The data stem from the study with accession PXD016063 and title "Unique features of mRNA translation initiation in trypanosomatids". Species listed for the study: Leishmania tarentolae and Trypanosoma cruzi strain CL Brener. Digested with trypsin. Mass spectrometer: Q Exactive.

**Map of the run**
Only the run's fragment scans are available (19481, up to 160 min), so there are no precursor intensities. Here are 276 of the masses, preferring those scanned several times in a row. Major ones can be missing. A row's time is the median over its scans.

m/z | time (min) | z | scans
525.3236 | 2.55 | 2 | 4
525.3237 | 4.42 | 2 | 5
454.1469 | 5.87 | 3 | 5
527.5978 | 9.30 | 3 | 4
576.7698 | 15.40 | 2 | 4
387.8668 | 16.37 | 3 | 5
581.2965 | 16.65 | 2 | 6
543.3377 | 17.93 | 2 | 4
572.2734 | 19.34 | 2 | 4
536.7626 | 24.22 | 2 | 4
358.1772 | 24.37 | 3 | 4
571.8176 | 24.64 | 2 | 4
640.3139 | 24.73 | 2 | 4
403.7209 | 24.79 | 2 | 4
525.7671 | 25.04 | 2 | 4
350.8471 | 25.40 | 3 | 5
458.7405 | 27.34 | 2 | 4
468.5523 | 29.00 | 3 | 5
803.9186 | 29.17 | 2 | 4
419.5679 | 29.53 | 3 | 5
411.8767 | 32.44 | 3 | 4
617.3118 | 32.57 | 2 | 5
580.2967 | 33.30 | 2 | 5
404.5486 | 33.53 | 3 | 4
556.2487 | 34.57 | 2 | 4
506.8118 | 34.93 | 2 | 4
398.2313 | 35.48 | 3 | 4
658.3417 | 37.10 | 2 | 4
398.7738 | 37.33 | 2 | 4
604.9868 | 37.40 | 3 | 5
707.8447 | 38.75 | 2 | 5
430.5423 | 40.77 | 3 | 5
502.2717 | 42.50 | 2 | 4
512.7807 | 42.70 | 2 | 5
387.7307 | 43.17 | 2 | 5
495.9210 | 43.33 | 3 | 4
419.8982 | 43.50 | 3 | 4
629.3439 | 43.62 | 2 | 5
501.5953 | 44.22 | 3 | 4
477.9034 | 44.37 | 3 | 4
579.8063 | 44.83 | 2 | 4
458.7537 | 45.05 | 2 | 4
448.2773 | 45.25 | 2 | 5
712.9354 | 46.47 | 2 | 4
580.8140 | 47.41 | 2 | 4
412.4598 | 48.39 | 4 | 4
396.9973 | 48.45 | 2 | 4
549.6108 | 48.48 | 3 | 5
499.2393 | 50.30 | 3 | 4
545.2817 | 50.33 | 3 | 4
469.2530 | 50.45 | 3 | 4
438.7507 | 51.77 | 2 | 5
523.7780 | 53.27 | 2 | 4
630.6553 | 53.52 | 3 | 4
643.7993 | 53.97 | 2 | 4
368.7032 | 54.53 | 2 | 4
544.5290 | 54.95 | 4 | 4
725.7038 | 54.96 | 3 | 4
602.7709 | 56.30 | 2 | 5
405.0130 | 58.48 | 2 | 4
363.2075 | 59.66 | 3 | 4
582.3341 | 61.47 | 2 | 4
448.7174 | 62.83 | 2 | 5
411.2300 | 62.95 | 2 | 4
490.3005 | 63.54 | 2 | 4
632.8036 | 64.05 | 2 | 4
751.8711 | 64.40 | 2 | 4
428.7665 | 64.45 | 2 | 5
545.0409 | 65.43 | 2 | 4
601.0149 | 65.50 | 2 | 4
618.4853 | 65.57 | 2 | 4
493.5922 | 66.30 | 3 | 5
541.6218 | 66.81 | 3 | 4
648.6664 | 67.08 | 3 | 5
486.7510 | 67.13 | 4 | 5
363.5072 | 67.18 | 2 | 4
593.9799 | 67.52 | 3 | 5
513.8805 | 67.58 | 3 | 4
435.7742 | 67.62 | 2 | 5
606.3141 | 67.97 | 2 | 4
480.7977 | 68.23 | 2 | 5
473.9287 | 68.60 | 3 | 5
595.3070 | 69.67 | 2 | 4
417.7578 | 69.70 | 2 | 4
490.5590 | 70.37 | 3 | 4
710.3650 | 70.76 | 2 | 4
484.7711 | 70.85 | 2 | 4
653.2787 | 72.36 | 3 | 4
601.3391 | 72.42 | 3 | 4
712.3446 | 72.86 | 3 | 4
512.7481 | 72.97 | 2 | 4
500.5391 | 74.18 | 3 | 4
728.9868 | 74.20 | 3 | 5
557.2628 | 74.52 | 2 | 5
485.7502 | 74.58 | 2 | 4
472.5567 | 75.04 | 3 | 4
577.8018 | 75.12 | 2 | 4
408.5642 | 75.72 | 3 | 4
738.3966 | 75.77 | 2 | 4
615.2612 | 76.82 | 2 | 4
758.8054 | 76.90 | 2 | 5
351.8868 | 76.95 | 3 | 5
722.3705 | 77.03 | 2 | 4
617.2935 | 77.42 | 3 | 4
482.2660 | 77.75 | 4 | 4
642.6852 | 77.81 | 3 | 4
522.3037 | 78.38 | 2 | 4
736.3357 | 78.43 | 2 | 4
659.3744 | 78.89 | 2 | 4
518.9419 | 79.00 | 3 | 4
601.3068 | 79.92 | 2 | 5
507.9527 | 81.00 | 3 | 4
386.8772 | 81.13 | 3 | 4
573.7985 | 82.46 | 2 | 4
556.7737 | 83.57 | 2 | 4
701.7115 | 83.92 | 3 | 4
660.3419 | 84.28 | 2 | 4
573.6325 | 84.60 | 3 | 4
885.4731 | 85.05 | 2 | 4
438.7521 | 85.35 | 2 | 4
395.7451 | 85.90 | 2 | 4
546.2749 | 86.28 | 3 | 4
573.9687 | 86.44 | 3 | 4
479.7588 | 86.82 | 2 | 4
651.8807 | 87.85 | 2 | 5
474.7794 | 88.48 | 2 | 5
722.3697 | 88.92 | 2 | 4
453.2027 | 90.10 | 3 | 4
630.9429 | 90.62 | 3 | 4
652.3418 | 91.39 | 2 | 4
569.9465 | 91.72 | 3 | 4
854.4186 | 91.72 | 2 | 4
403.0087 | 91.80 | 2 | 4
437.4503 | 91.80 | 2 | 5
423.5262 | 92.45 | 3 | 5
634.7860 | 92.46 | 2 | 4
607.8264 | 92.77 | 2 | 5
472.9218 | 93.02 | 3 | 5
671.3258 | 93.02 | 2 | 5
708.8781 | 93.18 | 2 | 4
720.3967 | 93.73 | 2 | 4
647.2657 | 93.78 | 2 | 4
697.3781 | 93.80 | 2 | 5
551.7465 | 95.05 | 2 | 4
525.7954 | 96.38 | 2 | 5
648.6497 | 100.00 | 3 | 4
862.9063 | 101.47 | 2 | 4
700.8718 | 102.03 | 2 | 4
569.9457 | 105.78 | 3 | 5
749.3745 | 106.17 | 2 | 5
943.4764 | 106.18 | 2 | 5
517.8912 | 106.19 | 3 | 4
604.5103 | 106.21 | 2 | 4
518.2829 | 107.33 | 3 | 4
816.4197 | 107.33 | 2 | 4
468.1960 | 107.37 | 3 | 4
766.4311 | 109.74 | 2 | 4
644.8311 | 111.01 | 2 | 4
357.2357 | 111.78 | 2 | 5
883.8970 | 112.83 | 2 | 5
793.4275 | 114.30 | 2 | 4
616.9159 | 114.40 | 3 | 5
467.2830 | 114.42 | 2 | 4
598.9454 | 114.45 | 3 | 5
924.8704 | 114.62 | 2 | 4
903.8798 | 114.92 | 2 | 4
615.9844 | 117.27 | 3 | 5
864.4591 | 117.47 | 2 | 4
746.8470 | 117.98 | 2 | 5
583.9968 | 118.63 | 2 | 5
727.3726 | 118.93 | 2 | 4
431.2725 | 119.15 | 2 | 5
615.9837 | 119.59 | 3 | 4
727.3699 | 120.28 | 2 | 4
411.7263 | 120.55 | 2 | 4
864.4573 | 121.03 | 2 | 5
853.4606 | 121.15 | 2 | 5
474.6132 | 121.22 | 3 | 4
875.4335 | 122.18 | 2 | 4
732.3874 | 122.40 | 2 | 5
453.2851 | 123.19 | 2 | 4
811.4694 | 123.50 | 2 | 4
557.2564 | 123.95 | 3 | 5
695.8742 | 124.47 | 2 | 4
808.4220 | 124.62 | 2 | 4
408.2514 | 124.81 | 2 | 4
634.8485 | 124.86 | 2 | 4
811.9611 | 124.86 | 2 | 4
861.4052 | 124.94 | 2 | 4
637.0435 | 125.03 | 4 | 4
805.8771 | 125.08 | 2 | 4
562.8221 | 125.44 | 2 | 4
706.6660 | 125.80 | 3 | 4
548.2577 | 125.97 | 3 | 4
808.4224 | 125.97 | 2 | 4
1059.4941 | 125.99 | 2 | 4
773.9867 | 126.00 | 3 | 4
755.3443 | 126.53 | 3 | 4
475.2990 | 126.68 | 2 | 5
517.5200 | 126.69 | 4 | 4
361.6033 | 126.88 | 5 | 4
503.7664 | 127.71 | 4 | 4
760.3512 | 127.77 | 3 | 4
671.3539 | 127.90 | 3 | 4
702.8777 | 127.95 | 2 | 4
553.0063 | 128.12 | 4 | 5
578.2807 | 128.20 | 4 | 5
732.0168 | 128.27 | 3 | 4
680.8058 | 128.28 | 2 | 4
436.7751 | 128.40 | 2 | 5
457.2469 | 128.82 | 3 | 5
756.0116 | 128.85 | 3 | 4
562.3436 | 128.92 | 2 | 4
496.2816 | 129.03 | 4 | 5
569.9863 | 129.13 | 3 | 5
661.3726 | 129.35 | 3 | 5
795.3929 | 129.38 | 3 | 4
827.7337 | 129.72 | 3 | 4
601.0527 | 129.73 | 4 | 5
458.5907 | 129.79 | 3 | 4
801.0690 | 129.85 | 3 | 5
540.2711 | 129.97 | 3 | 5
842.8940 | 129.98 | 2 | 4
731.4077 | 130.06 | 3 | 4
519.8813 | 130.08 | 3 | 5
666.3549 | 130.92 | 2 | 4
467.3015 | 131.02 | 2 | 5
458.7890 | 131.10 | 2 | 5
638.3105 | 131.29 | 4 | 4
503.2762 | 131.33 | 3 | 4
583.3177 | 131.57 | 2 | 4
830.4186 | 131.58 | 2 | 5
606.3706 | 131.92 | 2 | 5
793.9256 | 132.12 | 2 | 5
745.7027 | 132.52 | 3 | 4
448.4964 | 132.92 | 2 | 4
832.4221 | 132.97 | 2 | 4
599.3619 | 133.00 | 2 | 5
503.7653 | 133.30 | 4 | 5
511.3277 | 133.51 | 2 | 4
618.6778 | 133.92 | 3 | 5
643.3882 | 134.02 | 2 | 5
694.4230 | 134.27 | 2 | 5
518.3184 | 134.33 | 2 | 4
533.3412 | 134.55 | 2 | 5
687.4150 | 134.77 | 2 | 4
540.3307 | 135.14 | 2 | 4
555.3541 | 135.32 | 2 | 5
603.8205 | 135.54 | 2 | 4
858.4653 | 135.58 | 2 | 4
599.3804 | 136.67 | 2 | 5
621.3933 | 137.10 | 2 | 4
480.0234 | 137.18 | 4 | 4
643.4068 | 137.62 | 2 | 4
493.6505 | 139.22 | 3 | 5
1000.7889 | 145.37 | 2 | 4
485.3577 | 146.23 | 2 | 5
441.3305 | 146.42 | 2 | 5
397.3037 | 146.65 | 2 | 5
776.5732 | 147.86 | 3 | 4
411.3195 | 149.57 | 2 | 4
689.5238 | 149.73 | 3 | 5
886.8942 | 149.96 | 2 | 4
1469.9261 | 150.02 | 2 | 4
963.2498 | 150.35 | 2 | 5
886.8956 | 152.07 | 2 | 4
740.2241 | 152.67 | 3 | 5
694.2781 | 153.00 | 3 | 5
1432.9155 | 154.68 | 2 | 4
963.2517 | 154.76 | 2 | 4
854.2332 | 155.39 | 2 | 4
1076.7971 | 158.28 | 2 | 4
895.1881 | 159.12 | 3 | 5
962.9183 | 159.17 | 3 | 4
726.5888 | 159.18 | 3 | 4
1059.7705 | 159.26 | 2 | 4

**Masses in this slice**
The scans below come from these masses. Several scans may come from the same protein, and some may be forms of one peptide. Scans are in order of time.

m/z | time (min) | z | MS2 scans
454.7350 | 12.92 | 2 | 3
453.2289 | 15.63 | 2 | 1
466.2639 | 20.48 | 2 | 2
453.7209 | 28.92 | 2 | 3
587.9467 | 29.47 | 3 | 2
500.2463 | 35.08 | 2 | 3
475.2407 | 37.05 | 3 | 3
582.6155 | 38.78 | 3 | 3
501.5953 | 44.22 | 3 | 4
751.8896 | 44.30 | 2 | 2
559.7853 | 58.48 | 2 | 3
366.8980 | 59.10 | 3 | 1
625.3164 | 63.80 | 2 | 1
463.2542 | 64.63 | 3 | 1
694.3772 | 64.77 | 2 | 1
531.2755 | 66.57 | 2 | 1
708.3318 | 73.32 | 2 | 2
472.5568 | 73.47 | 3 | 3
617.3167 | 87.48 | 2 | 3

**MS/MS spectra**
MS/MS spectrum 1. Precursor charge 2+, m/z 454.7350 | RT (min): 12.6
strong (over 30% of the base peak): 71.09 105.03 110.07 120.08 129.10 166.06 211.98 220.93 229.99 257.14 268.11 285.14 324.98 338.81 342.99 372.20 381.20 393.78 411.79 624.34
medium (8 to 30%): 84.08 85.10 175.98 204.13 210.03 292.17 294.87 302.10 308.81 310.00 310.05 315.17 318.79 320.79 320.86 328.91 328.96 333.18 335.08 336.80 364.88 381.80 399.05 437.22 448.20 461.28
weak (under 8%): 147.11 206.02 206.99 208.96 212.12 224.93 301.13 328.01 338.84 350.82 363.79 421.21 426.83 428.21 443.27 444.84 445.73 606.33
Suggested sequence: FHYKEGK, 99%
Source protein: 40S ribosomal protein S3 (Tc00.1047053430605.29, Q4CUL0, Trypanosoma cruzi)
Ion assignments: b2 = 285.14, y6(2+) = 381.20, y5 = 624.34, y1-H2O = 129.10, y6-H2O(2+) = 372.20, F immonium = 120.08, H immonium = 110.07, a2 = 257.14, K-NH3 immonium = 84.08, y2 = 204.13, y3 = 333.18, y3-H2O = 315.17, b3 = 448.20, y4 = 461.28, y5-H2O = 606.33, y1 = 147.11, y4-H2O = 443.27, parent-H2O(2+) = 445.73, internal YKE = 421.21

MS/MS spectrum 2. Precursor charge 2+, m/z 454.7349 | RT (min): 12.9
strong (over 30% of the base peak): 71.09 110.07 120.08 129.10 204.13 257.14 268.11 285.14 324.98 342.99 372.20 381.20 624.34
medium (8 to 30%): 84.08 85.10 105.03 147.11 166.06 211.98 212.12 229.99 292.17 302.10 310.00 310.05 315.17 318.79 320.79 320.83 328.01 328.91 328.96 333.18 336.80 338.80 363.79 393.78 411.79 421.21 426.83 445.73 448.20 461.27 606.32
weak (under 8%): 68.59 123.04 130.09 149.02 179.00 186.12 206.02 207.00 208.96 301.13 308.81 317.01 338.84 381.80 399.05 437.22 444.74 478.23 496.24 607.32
The same precursor as scan 1 and at about the same time. Shared peaks include that scan's b2, b3, y1, y2, y3, y4, y5 and y6(2+).
Suggested sequence: FHYKEGK, 99%
Source protein: 40S ribosomal protein S3 (Tc00.1047053430605.29, Q4CUL0, Trypanosoma cruzi)
Ion assignments: b2 = 285.14, y6(2+) = 381.20, y5 = 624.34, y1-H2O = 129.10, y6-H2O(2+) = 372.20, y2 = 204.13, H immonium = 110.07, a2 = 257.14, F immonium = 120.08, K-NH3 immonium = 84.08, y3 = 333.18, internal YK = 292.17, parent-H2O(2+) = 445.73, b3 = 448.20, y1 = 147.11, y4 = 461.27, y5-H2O = 606.32, y3-H2O = 315.17, internal YKE = 421.21, y1-NH3 = 130.09, y2-H2O = 186.12, internal HY = 301.13, internal YKEG = 478.23

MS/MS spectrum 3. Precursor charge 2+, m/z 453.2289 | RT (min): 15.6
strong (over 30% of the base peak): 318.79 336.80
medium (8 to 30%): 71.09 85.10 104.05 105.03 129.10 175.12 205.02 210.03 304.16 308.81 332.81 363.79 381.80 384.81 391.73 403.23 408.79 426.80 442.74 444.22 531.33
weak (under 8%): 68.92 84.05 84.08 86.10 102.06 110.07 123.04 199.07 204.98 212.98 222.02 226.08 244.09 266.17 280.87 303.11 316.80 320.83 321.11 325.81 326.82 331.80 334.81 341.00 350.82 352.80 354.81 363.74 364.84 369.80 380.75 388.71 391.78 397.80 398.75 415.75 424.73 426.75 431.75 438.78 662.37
Suggested sequence: ENMKVER, 99%
Source protein: DNA/RNA-binding protein Alba-like domain-containing protein (Tc00.1047053510877.30, Q4DPV7, Trypanosoma cruzi)
Ion assignments: parent-H2O(2+) = 444.22, y3 = 403.23, y2 = 304.16, y4 = 531.33, M immonium = 104.05, y1 = 175.12, K-NH3 immonium = 84.08, a1 = 102.06, y6(2+) = 388.71, y5 = 662.37, b2 = 244.09, b2-H2O = 226.08, E-H2O immonium = 84.05, y4(2+) = 266.17

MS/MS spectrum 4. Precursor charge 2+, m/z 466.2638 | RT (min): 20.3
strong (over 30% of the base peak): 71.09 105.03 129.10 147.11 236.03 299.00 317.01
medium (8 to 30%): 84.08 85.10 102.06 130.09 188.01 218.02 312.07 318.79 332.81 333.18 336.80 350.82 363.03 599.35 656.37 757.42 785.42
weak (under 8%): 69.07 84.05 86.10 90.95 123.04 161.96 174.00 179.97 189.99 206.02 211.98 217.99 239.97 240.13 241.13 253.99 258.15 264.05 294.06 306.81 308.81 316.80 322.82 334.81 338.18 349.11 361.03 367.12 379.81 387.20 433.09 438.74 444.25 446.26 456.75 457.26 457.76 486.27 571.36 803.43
Suggested sequence: TREVLGEK, 99%
Source protein: 40S ribosomal protein S3 (Tc00.1047053430605.29, Q4CUL0, Trypanosoma cruzi)
Ion assignments: y1 = 147.11, y1-H2O = 129.10, y1-NH3 = 130.09, K-NH3 immonium = 84.08, b6 = 656.37, b7 = 785.42, E immonium = 102.06, b5 = 599.35, y3 = 333.18, a7 = 757.42, b4 = 486.27, L/I immonium = 86.10, parent-H2O(2+) = 457.26, parent-NH3(2+) = 457.76, b3 = 387.20, y2-H2O = 258.15, E-H2O immonium = 84.05, b2-NH3 = 241.13, y4 = 446.26, a5 = 571.36

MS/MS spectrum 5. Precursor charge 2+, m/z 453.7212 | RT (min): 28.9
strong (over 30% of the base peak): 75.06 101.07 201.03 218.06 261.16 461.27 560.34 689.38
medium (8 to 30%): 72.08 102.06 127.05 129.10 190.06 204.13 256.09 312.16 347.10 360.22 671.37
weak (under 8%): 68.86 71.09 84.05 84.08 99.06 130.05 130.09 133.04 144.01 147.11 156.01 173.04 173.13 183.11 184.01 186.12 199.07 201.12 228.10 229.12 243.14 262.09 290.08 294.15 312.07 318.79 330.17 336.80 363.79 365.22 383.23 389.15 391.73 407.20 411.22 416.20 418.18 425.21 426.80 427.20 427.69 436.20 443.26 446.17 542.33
Suggested sequence: GC(cam)EVTVGGK, 99%
Source protein: 40S ribosomal protein S3 (Tc00.1047053430605.29, Q4CUL0, Trypanosoma cruzi)
Ion assignments: y3 = 261.16, b2 = 218.06, y5 = 461.27, y7 = 689.38, y6 = 560.34, a2 = 190.06, y4 = 360.22, b3 = 347.10, E immonium = 102.06, y2 = 204.13, y1-H2O = 129.10, y7-H2O = 671.37, internal EVT-H2O = 312.16, V immonium = 72.08, internal VT = 201.12, internal C(cam)E = 290.08, y1 = 147.11, internal EVT = 330.17, y8-H2O(2+) = 416.20, K-NH3 immonium = 84.08, y8(2+) = 425.21, y3-H2O = 243.14, C(cam) immonium = 133.04, internal VT-CO = 173.13, internal C(cam)E-CO = 262.09, internal VT-H2O = 183.11, y1-NH3 = 130.09, y5-H2O = 443.26, internal EV = 229.12, E-H2O immonium = 84.05, y2-H2O = 186.12, a4 = 418.18, y6-H2O = 542.33, b4 = 446.17, internal C(cam)EV = 389.15

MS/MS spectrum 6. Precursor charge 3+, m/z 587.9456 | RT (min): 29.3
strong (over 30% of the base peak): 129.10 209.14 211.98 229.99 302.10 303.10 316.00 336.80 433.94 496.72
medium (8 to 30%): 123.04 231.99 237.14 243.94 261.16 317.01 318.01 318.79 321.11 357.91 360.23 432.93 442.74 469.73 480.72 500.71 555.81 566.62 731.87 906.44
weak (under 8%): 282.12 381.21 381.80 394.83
Suggested sequence: HVM(ox)ESGAKGC(cam)EVTVGGK, 90%
Source protein: 40S ribosomal protein S3 (Tc00.1047053430605.29, Q4CUL0, Trypanosoma cruzi)
Ion assignments: y1-H2O = 129.10, a2 = 209.14, y3 = 261.16, y9 = 906.44, b2 = 237.14, y4 = 360.23, parent-CH4SO(3+) = 566.62

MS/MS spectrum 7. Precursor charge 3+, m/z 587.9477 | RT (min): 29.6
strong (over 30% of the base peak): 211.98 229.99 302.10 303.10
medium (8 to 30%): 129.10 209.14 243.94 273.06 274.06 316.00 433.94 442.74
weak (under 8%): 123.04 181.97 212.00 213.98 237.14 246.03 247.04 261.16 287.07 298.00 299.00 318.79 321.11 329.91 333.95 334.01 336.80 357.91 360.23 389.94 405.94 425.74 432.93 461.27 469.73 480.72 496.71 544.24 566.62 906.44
The same precursor as scan 6 and at about the same time. Recurring here: scan 6's b2, y3, y4 and y9.
Suggested sequence: HVM(ox)ESGAKGC(cam)EVTVGGK, 90%
Source protein: 40S ribosomal protein S3 (Tc00.1047053430605.29, Q4CUL0, Trypanosoma cruzi)
Ion assignments: a2 = 209.14, y1-H2O = 129.10, b2 = 237.14, y9 = 906.44, y3 = 261.16, y4 = 360.23, y5 = 461.27

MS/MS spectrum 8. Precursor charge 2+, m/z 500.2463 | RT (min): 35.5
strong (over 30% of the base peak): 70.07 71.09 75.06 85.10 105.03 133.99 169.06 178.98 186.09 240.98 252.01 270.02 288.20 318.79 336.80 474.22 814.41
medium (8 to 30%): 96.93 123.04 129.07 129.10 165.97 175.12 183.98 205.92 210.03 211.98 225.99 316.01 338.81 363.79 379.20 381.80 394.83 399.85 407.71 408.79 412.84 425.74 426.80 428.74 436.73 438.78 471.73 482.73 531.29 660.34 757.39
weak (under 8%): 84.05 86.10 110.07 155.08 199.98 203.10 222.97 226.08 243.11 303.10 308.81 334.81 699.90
Suggested sequence: GQGPENEIR, 99%
Source protein: DNA/RNA-binding protein Alba-like domain-containing protein (Tc00.1047053510877.30, Q4DPV7, Trypanosoma cruzi)
Ion assignments: y7 = 814.41, P immonium = 70.07, b2 = 186.09, b2-NH3 = 169.06, y2 = 288.20, y6(2+) = 379.20, y6 = 757.39, y1 = 175.12, y4 = 531.29, y8(2+) = 471.73, y5 = 660.34, y7(2+) = 407.71, b3-NH3 = 226.08, L/I immonium = 86.10, b3 = 243.11, E-H2O immonium = 84.05

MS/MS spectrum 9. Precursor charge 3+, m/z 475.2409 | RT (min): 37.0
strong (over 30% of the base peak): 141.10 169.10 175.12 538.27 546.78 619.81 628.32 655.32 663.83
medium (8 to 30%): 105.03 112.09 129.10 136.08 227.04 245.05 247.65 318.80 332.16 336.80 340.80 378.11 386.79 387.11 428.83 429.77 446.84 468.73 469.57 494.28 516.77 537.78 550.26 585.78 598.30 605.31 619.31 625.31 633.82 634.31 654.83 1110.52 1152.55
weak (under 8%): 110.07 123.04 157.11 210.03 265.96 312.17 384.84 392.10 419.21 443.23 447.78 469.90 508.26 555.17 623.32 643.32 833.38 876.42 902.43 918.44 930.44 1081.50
Suggested sequence: PAYPSREEYRR, 99%
Source protein: DNA/RNA-binding protein Alba-like domain-containing protein (Tc00.1047053510877.30, Q4DPV7, Trypanosoma cruzi)
Ion assignments: b2 = 169.10, a2 = 141.10, y10(2+) = 663.83, y1 = 175.12, y8(2+) = 546.78, y9(2+) = 628.32, b6-NH3 = 655.32, y8-NH3(2+) = 538.27, y9-NH3(2+) = 619.81, y10-H2O(2+) = 654.83, y3(2+) = 247.65, Y immonium = 136.08, y8-H2O(2+) = 537.78, y9-H2O(2+) = 619.31, parent-NH3(3+) = 469.57, R-NH3 immonium = 112.09, b3 = 332.16, b10(2+) = 625.31, y4(2+) = 312.17, y9(3+) = 419.21, b8 = 930.44, y1-H2O = 157.11

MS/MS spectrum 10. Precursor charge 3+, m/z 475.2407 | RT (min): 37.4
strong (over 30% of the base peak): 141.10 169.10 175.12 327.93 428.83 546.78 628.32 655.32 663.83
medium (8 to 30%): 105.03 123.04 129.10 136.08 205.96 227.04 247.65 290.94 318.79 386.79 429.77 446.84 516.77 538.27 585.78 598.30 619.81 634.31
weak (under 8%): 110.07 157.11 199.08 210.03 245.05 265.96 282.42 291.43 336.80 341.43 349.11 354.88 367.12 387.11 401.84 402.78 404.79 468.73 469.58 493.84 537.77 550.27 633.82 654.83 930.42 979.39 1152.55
Same precursor as scan 9 and at about the same time. The peaks in common include that scan's b2, y1, y3(2+), y8(2+), y9(2+) and y10(2+).
Suggested sequence: PAYPSREEYRR, 99%
Source protein: DNA/RNA-binding protein Alba-like domain-containing protein (Tc00.1047053510877.30, Q4DPV7, Trypanosoma cruzi)
Ion assignments: y1 = 175.12, a2 = 141.10, b2 = 169.10, y10(2+) = 663.83, y8(2+) = 546.78, y9(2+) = 628.32, b6-NH3 = 655.32, y8-NH3(2+) = 538.27, y3(2+) = 247.65, Y immonium = 136.08, y8-H2O(2+) = 537.77, y10-H2O(2+) = 654.83, y1-H2O = 157.11

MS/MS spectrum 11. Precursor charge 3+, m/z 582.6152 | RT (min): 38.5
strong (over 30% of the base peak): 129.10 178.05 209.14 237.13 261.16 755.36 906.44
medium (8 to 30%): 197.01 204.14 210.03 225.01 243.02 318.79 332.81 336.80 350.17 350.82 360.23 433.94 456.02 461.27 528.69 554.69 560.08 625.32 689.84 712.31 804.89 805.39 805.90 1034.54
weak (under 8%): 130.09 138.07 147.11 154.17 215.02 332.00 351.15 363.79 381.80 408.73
Against scan 6, this peptide measures about 15.99 Da lighter. Shared peaks include that scan's b2, y3, y4 and y9.
Suggested sequence: HVMESGAKGC(cam)EVTVGGK, 99%
Source protein: 40S ribosomal protein S3 (Tc00.1047053430605.29, Q4CUL0, Trypanosoma cruzi)
Ion assignments: a2 = 209.14, y1-H2O = 129.10, y15(2+) = 755.36, b2 = 237.13, y9 = 906.44, y3 = 261.16, b7 = 712.31, y2 = 204.14, y4 = 360.23, y16(2+) 2nd isotope = 805.90, y13(2+) = 625.32, b3-H2O = 350.17, y10 = 1034.54, y16(2+) isotope = 805.39, y16(2+) = 804.89, y14(2+) = 689.84, y5 = 461.27, y1 = 147.11, y1-NH3 = 130.09

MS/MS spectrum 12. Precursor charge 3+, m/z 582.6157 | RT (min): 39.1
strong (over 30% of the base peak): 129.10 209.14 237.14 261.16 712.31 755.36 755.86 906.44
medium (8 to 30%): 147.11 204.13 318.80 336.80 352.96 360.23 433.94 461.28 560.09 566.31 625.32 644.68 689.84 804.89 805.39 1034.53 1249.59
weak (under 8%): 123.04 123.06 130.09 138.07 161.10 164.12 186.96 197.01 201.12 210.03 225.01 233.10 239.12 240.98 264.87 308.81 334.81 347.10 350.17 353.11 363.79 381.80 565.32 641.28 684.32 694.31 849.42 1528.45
Same precursor as scan 11. The peaks in common include that scan's y4, y5, y9, y10, y13(2+), y14(2+), y15(2+) and y16(2+).
Suggested sequence: HVMESGAKGC(cam)EVTVGGK, 99%
Source protein: 40S ribosomal protein S3 (Tc00.1047053430605.29, Q4CUL0, Trypanosoma cruzi)
Ion assignments: a2 = 209.14, b2 = 237.14, y1-H2O = 129.10, y3 = 261.16, y15(2+) isotope = 755.86, y15(2+) = 755.36, y9 = 906.44, b7 = 712.31, y13(2+) = 625.32, y4 = 360.23, y5 = 461.28, y1 = 147.11, y2 = 204.13, y10 = 1034.53, y16(2+) = 804.89, y14(2+) = 689.84, y1-NH3 = 130.09, y8 = 849.42, b7-H2O = 694.31, b6 = 641.28, b3-H2O = 350.17, internal GC(cam)E = 347.10, internal VT = 201.12

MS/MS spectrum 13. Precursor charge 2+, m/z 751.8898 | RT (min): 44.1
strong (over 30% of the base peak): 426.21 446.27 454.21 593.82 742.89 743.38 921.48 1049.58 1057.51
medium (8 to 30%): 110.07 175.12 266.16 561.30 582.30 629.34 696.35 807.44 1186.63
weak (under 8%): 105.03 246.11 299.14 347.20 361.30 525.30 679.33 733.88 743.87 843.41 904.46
Suggested sequence: SGTAHKNFVDVATR, 99%
Source protein: 40S ribosomal protein S3 (Tc00.1047053430605.29, Q4CUL0, Trypanosoma cruzi)
Ion assignments: y8 = 921.48, y4 = 446.27, y9 = 1049.58, y10(2+) = 593.82, b5 = 454.21, parent-NH3(2+) = 743.38, b10 = 1057.51, parent-H2O(2+) = 742.89, a5 = 426.21, b6 = 582.30, y7 = 807.44, H immonium = 110.07, internal HK = 266.16, y1 = 175.12, y10 = 1186.63, y11(2+) = 629.34, b7 = 696.35, y5 = 561.30, y3 = 347.20, b3 = 246.11, b8 = 843.41, y8-NH3 = 904.46, b4-H2O = 299.14, y9(2+) = 525.30

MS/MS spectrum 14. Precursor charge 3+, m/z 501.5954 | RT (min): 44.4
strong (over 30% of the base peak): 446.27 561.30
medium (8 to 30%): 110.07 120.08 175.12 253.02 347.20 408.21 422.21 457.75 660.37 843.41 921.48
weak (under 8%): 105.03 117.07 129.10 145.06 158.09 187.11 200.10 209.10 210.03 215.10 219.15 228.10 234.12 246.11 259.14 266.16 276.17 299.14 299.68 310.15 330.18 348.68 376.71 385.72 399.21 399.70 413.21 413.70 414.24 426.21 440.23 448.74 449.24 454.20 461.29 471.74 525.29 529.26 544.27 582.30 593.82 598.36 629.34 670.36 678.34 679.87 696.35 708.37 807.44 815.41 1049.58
Same neutral mass as scan 13, in a different charge state and at about the same time. The peaks in common include that scan's y4, y5, y7, y8, y9, y9(2+), y10(2+) and y11(2+).
Suggested sequence: SGTAHKNFVDVATR, 99%
Source protein: 40S ribosomal protein S3 (Tc00.1047053430605.29, Q4CUL0, Trypanosoma cruzi)
Ion assignments: y5 = 561.30, y4 = 446.27, y3 = 347.20, y6 = 660.37, F immonium = 120.08, y8 = 921.48, H immonium = 110.07, b8(2+) = 422.21, y1 = 175.12, b8 = 843.41, y7 = 807.44, b2 = 145.06, y10(2+) = 593.82, b3 = 246.11, y9 = 1049.58, a2 = 117.07, b10(2+) = 529.26, b3-H2O = 228.10, internal VD-CO = 187.11, b7 = 696.35, internal HK = 266.16, internal AH = 209.10, b7-H2O = 678.34, y2-NH3 = 259.14, b4-H2O = 299.14, b5 = 454.20, b8-NH3(2+) = 413.70, y3-NH3 = 330.18, y2 = 276.17, b6 = 582.30, b9(2+) = 471.74, y11(2+) = 629.34, b8-H2O(2+) = 413.21, internal VD = 215.10, b7(2+) = 348.68, y12(2+) = 679.87, a5 = 426.21, y9(2+) = 525.29, y5-NH3 = 544.27, y13(2+) = 708.37, y1-NH3 = 158.09, internal TAH = 310.15, a8 = 815.41

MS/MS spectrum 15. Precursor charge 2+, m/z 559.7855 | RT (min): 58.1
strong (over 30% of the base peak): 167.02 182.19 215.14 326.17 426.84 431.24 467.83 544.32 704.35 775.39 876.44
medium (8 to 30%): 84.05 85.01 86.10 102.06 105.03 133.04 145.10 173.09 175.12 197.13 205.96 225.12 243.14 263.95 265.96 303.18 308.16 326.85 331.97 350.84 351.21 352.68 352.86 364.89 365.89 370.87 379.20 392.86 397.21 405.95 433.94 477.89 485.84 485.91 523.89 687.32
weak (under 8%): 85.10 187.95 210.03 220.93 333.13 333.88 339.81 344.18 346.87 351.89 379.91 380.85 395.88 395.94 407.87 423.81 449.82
Suggested sequence: ELTAC(cam)LQQR, 90%; or ELTAC(cam)IQQR, 10%
I/L variants: identical fragment masses.
Source protein: 40S ribosomal protein S3 (Tc00.1047053430605.29, Q4CUL0, Trypanosoma cruzi)
Ion assignments for the leading candidate: y5 = 704.35, a2 = 215.14, y7 = 876.44, y6 = 775.39, y4 = 544.32, y3 = 431.24, b3-H2O = 326.17, b2 = 243.14, L/I immonium = 86.10, y1 = 175.12, y2 = 303.18, b2-H2O = 225.12, y5(2+) = 352.68, internal TA-CO = 145.10, b4-H2O = 397.21, C(cam) immonium = 133.04, E-H2O immonium = 84.05, internal TA = 173.09, a1 = 102.06, y5-NH3 = 687.32, internal TAC(cam) = 333.13, b3 = 344.18

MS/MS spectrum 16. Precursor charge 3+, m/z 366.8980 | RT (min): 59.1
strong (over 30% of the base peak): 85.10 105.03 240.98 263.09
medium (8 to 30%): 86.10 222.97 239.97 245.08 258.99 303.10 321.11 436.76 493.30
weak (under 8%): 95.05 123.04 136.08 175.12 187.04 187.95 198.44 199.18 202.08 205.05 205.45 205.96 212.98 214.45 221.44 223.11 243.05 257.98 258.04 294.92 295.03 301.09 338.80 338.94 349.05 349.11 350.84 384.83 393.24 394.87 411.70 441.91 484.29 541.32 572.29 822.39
Suggested sequence: LLSNLQVRR, 55%; or none of these, 45%
Source protein: 40S ribosomal protein S3 (Tc00.1047053430605.29, Q4CUL0, Trypanosoma cruzi), if the peptide is right
Ion assignments: L/I immonium = 86.10, y7(2+) = 436.76, y8(2+) = 493.30, a2 = 199.18, y1 = 175.12, y8-H2O(2+) = 484.29, y4-NH3 = 541.32, y6(2+) = 393.24

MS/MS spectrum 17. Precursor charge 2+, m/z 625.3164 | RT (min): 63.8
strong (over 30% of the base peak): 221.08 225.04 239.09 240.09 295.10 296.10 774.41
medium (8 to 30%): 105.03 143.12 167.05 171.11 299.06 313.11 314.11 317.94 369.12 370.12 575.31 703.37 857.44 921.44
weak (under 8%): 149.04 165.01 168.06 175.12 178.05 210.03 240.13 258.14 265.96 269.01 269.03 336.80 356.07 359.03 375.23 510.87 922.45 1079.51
Suggested sequence: GLSAM(ox)AQAESLR, 99%
Source protein: 40S ribosomal protein S3 (Tc00.1047053430605.29, Q4CUL0, Trypanosoma cruzi)
Ion assignments: y7 = 774.41, y5 = 575.31, a2 = 143.12, y6 = 703.37, b2 = 171.11, y8-CH4SO = 857.44, y8 = 921.44, y3 = 375.23, y10 = 1079.51, y1 = 175.12, b3 = 258.14, b3-H2O = 240.13

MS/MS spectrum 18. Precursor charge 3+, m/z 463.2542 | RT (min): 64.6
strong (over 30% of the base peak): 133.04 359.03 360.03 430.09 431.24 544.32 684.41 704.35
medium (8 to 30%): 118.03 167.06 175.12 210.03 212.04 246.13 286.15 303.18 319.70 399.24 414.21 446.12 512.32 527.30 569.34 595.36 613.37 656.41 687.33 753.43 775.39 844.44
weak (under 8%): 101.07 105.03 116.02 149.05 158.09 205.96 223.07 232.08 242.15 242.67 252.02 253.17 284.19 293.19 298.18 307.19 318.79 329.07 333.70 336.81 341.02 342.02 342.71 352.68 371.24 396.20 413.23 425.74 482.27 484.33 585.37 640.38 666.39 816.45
Compared with scan 15, this peptide measures about 269.18 Da heavier. The peaks in common include that scan's y1, y2, y3, y4, y5, y5(2+) and y6. Moved by the same mass: that scan's b2 to 512.32 (b4 here), b3 to 613.37 (b5 here).
Suggested sequence: IRELTAC(cam)LQQR, 90%; or IRELTAC(cam)IQQR, 10%
I/L variants: identical fragment masses.
Source protein: 40S ribosomal protein S3 (Tc00.1047053430605.29, Q4CUL0, Trypanosoma cruzi)
Ion assignments for the leading candidate: y4 = 544.32, y3 = 431.24, b6 = 684.41, y5 = 704.35, C(cam) immonium = 133.04, b5-H2O = 595.36, b5 = 613.37, b7 = 844.44, y2 = 303.18, y6 = 775.39, y1 = 175.12, b4 = 512.32, a6 = 656.41, y3-NH3 = 414.21, y2-NH3 = 286.15, b3 = 399.24, y5-NH3 = 687.33, y4-NH3 = 527.30, y5(2+) = 352.68, a4 = 484.33, y3-H2O = 413.23, b6-H2O = 666.39, a5 = 585.37, b2-NH3 = 253.17, b6-H2O(2+) = 333.70, a3 = 371.24, Q immonium = 101.07, y1-NH3 = 158.09, b5-H2O(2+) = 298.18, internal LQ = 242.15, internal AC(cam) = 232.08, b6(2+) = 342.71, b5(2+) = 307.19

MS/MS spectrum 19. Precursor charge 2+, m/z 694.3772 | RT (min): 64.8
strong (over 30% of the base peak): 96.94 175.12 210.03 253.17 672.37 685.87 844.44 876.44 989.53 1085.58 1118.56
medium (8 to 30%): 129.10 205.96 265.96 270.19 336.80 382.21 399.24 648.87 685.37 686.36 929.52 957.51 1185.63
The same neutral mass as scan 18, at another charge and at about the same time. Shared peaks include that scan's b3, b7 and y1.
Suggested sequence: IRELTAC(cam)LQQR, 90%; or IRELTAC(cam)IQQR, 10%
I/L variants: identical fragment masses.
Source protein: 40S ribosomal protein S3 (Tc00.1047053430605.29, Q4CUL0, Trypanosoma cruzi)
Ion assignments for the leading candidate: y1 = 175.12, b2-NH3 = 253.17, y9 = 1118.56, parent-NH3(2+) = 685.87, b7 = 844.44, y8 = 989.53, y7 = 876.44, b9 = 1085.58, b8 = 957.51, b3-NH3 = 382.21, b3 = 399.24, parent-H2O(2+) = 685.37, a8 = 929.52, b2 = 270.19

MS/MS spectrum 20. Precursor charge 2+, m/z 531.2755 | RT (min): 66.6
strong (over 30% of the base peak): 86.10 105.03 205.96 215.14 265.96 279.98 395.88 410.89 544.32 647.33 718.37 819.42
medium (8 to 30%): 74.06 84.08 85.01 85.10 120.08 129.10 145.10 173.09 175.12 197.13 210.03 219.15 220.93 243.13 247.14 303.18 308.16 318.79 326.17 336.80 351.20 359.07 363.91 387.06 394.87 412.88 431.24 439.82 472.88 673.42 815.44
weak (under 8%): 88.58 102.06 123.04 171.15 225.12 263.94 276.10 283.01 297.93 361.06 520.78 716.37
Compared with scan 15, this peptide measures about 57.02 Da lighter. Shared peaks include that scan's b2, y1, y2, y3 and y4. Shifted by that mass: scan 15's y5 to 647.33, y6 to 718.37, y7 to 819.42.
Suggested sequence: ELTACLQQR, 98%
Source protein: 40S ribosomal protein S3 (Tc00.1047053430605.29, Q4CUL0, Trypanosoma cruzi)
Ion assignments: y5 = 647.33, a2 = 215.14, y7 = 819.42, y6 = 718.37, L/I immonium = 86.10, y4 = 544.32, y3 = 431.24, T immonium = 74.06, b3-H2O = 326.17, y2 = 303.18, b2 = 243.13, internal TA = 173.09, internal TA-CO = 145.10, y1 = 175.12, internal TAC = 276.10, b2-H2O = 225.12, a1 = 102.06

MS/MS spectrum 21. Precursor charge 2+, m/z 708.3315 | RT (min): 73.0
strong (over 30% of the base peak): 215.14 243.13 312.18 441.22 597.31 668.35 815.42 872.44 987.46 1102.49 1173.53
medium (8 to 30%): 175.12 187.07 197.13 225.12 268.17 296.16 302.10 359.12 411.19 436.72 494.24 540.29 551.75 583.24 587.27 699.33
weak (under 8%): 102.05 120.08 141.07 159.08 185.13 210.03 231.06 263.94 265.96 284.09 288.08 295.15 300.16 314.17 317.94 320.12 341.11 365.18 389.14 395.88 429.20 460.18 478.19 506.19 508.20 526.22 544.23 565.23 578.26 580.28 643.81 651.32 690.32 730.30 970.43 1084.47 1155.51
Suggested sequence: ELADDGFAGVEHR, 99%
Source protein: 40S ribosomal protein S3 (Tc00.1047053430605.29, Q4CUL0, Trypanosoma cruzi)
Ion assignments: a2 = 215.14, y6 = 668.35, y5 = 597.31, y8 = 872.44, y11 = 1173.53, y10 = 1102.49, y9 = 987.46, y2 = 312.18, b2 = 243.13, y3 = 441.22, y7 = 815.42, y1 = 175.12, y11(2+) = 587.27, b2-H2O = 225.12, parent-H2O(2+) = 699.33, b6-H2O = 583.24, internal ADD = 302.10, b3-H2O = 296.16, y4 = 540.29, internal AD = 187.07, b4-H2O = 411.19, y8(2+) = 436.72, y9(2+) = 494.24, internal ADDG = 359.12, y10(2+) = 551.75, F immonium = 120.08, internal DDG = 288.08, y12(2+) = 643.81, b5-H2O = 526.22, a1 = 102.05, y11-H2O = 1155.51, b3 = 314.17, internal DGF = 320.12, b4 = 429.20, y5-NH3 = 580.28, internal LAD = 300.16, b5 = 544.23, internal LA = 185.13, internal AD-CO = 159.08, y11-H2O(2+) = 578.26, y2-NH3 = 295.15, b7-H2O = 730.30, y6-NH3 = 651.32, y9-NH3 = 970.43, internal DD = 231.06

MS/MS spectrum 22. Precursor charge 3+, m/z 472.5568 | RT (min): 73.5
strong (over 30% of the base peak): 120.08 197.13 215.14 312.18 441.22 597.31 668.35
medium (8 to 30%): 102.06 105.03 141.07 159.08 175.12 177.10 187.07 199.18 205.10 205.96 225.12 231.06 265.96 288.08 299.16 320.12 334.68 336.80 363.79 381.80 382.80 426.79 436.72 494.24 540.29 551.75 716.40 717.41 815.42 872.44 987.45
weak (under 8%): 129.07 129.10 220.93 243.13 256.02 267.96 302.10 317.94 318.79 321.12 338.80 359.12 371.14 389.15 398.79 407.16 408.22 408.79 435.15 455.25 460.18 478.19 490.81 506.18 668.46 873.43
Same neutral mass as scan 21, at another charge and at about the same time. Recurring here: scan 21's y4, y5, y6, y7, y8, y8(2+), y9(2+) and y10(2+).
Suggested sequence: ELADDGFAGVEHR, 99%
Source protein: 40S ribosomal protein S3 (Tc00.1047053430605.29, Q4CUL0, Trypanosoma cruzi)
Ion assignments: y5 = 597.31, y6 = 668.35, F immonium = 120.08, a2 = 215.14, y2 = 312.18, y3 = 441.22, internal DDG = 288.08, internal AD = 187.07, y1 = 175.12, y8(2+) = 436.72, y8 = 872.44, y6(2+) = 334.68, internal GF-CO = 177.10, internal AD-CO = 159.08, y4 = 540.29, b2-H2O = 225.12, y7 = 815.42, y9(2+) = 494.24, y5(2+) = 299.16, internal DGF = 320.12, internal GF = 205.10, internal DD = 231.06, y10(2+) = 551.75, a1 = 102.06, internal AG = 129.07, y7(2+) = 408.22, internal ADD = 302.10, b2 = 243.13, internal ADDG = 359.12, internal DDGF = 435.15

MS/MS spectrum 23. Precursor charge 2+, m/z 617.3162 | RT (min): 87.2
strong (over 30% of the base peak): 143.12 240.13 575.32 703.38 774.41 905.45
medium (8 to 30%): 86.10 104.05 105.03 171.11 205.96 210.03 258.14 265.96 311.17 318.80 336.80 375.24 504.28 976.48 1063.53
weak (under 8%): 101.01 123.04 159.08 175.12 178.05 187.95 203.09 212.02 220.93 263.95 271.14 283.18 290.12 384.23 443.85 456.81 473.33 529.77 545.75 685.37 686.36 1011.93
Relative to scan 17, the neutral mass is about 16.00 Da lighter. The peaks in common include scan 17's b2, b3, y1, y3, y5, y6 and y7. Moved by the same mass: that scan's y8 to 905.45, y10 to 1063.53.
Suggested sequence: GLSAMAQAESLR, 99%
Source protein: 40S ribosomal protein S3 (Tc00.1047053430605.29, Q4CUL0, Trypanosoma cruzi)
Ion assignments: y7 = 774.41, y8 = 905.45, a2 = 143.12, y5 = 575.32, y6 = 703.38, b3-H2O = 240.13, y10 = 1063.53, b4-H2O = 311.17, b2 = 171.11, L/I immonium = 86.10, b3 = 258.14, M immonium = 104.05, y3 = 375.24, y4 = 504.28, internal SA = 159.08, y1 = 175.12, internal SAM = 290.12, y6-H2O = 685.37, internal AQA = 271.14, internal AM = 203.09

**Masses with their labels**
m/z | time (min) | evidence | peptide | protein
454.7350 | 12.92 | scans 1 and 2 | FHYKEGK | 40S ribosomal protein S3 (Q4CUL0)
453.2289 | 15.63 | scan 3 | ENMKVER | DNA/RNA-binding protein Alba-like domain-containing protein (Q4DPV7)
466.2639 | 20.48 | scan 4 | TREVLGEK | 40S ribosomal protein S3 (Q4CUL0)
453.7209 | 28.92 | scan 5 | GC(cam)EVTVGGK | 40S ribosomal protein S3 (Q4CUL0)
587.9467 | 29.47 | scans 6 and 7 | HVM(ox)ESGAKGC(cam)EVTVGGK | 40S ribosomal protein S3 (Q4CUL0)
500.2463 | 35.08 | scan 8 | GQGPENEIR | DNA/RNA-binding protein Alba-like domain-containing protein (Q4DPV7)
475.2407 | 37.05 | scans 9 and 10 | PAYPSREEYRR | DNA/RNA-binding protein Alba-like domain-containing protein (Q4DPV7)
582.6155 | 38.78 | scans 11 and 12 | HVMESGAKGC(cam)EVTVGGK | 40S ribosomal protein S3 (Q4CUL0)
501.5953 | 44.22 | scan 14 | SGTAHKNFVDVATR | 40S ribosomal protein S3 (Q4CUL0)
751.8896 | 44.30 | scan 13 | SGTAHKNFVDVATR | 40S ribosomal protein S3 (Q4CUL0)
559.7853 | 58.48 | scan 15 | ELTAC(cam)LQQR | 40S ribosomal protein S3 (Q4CUL0)
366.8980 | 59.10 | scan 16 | LLSNLQVRR (uncertain) | 40S ribosomal protein S3 (Q4CUL0), if the peptide is right
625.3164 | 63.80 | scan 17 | GLSAM(ox)AQAESLR | 40S ribosomal protein S3 (Q4CUL0)
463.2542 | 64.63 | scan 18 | IRELTAC(cam)LQQR | 40S ribosomal protein S3 (Q4CUL0)
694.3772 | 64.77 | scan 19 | IRELTAC(cam)LQQR | 40S ribosomal protein S3 (Q4CUL0)
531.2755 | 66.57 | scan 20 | ELTACLQQR | 40S ribosomal protein S3 (Q4CUL0)
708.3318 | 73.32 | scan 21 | ELADDGFAGVEHR | 40S ribosomal protein S3 (Q4CUL0)
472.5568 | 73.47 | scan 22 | ELADDGFAGVEHR | 40S ribosomal protein S3 (Q4CUL0)
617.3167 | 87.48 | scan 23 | GLSAMAQAESLR | 40S ribosomal protein S3 (Q4CUL0)

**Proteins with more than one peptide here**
- Scans 1, 2, 4, 5, 6, 7, 11, 12, 13, 14, 15, 17, 18, 19, 20, 21, 22 and 23: 9 peptides of 40S ribosomal protein S3 (Tc00.1047053430605.29, Q4CUL0, Trypanosoma cruzi). These scans cover residues 27-39, 54-61, 65-82, 94-105, 124-140 and 159-172 of its 214 residues. Scan 16 may belong here too.
- Scans 3, 8, 9 and 10: 3 peptides of DNA/RNA-binding protein Alba-like domain-containing protein (Tc00.1047053510877.30, Q4DPV7, Trypanosoma cruzi). These scans cover residues 2-12, 23-31 and 110-116 of its 230 residues.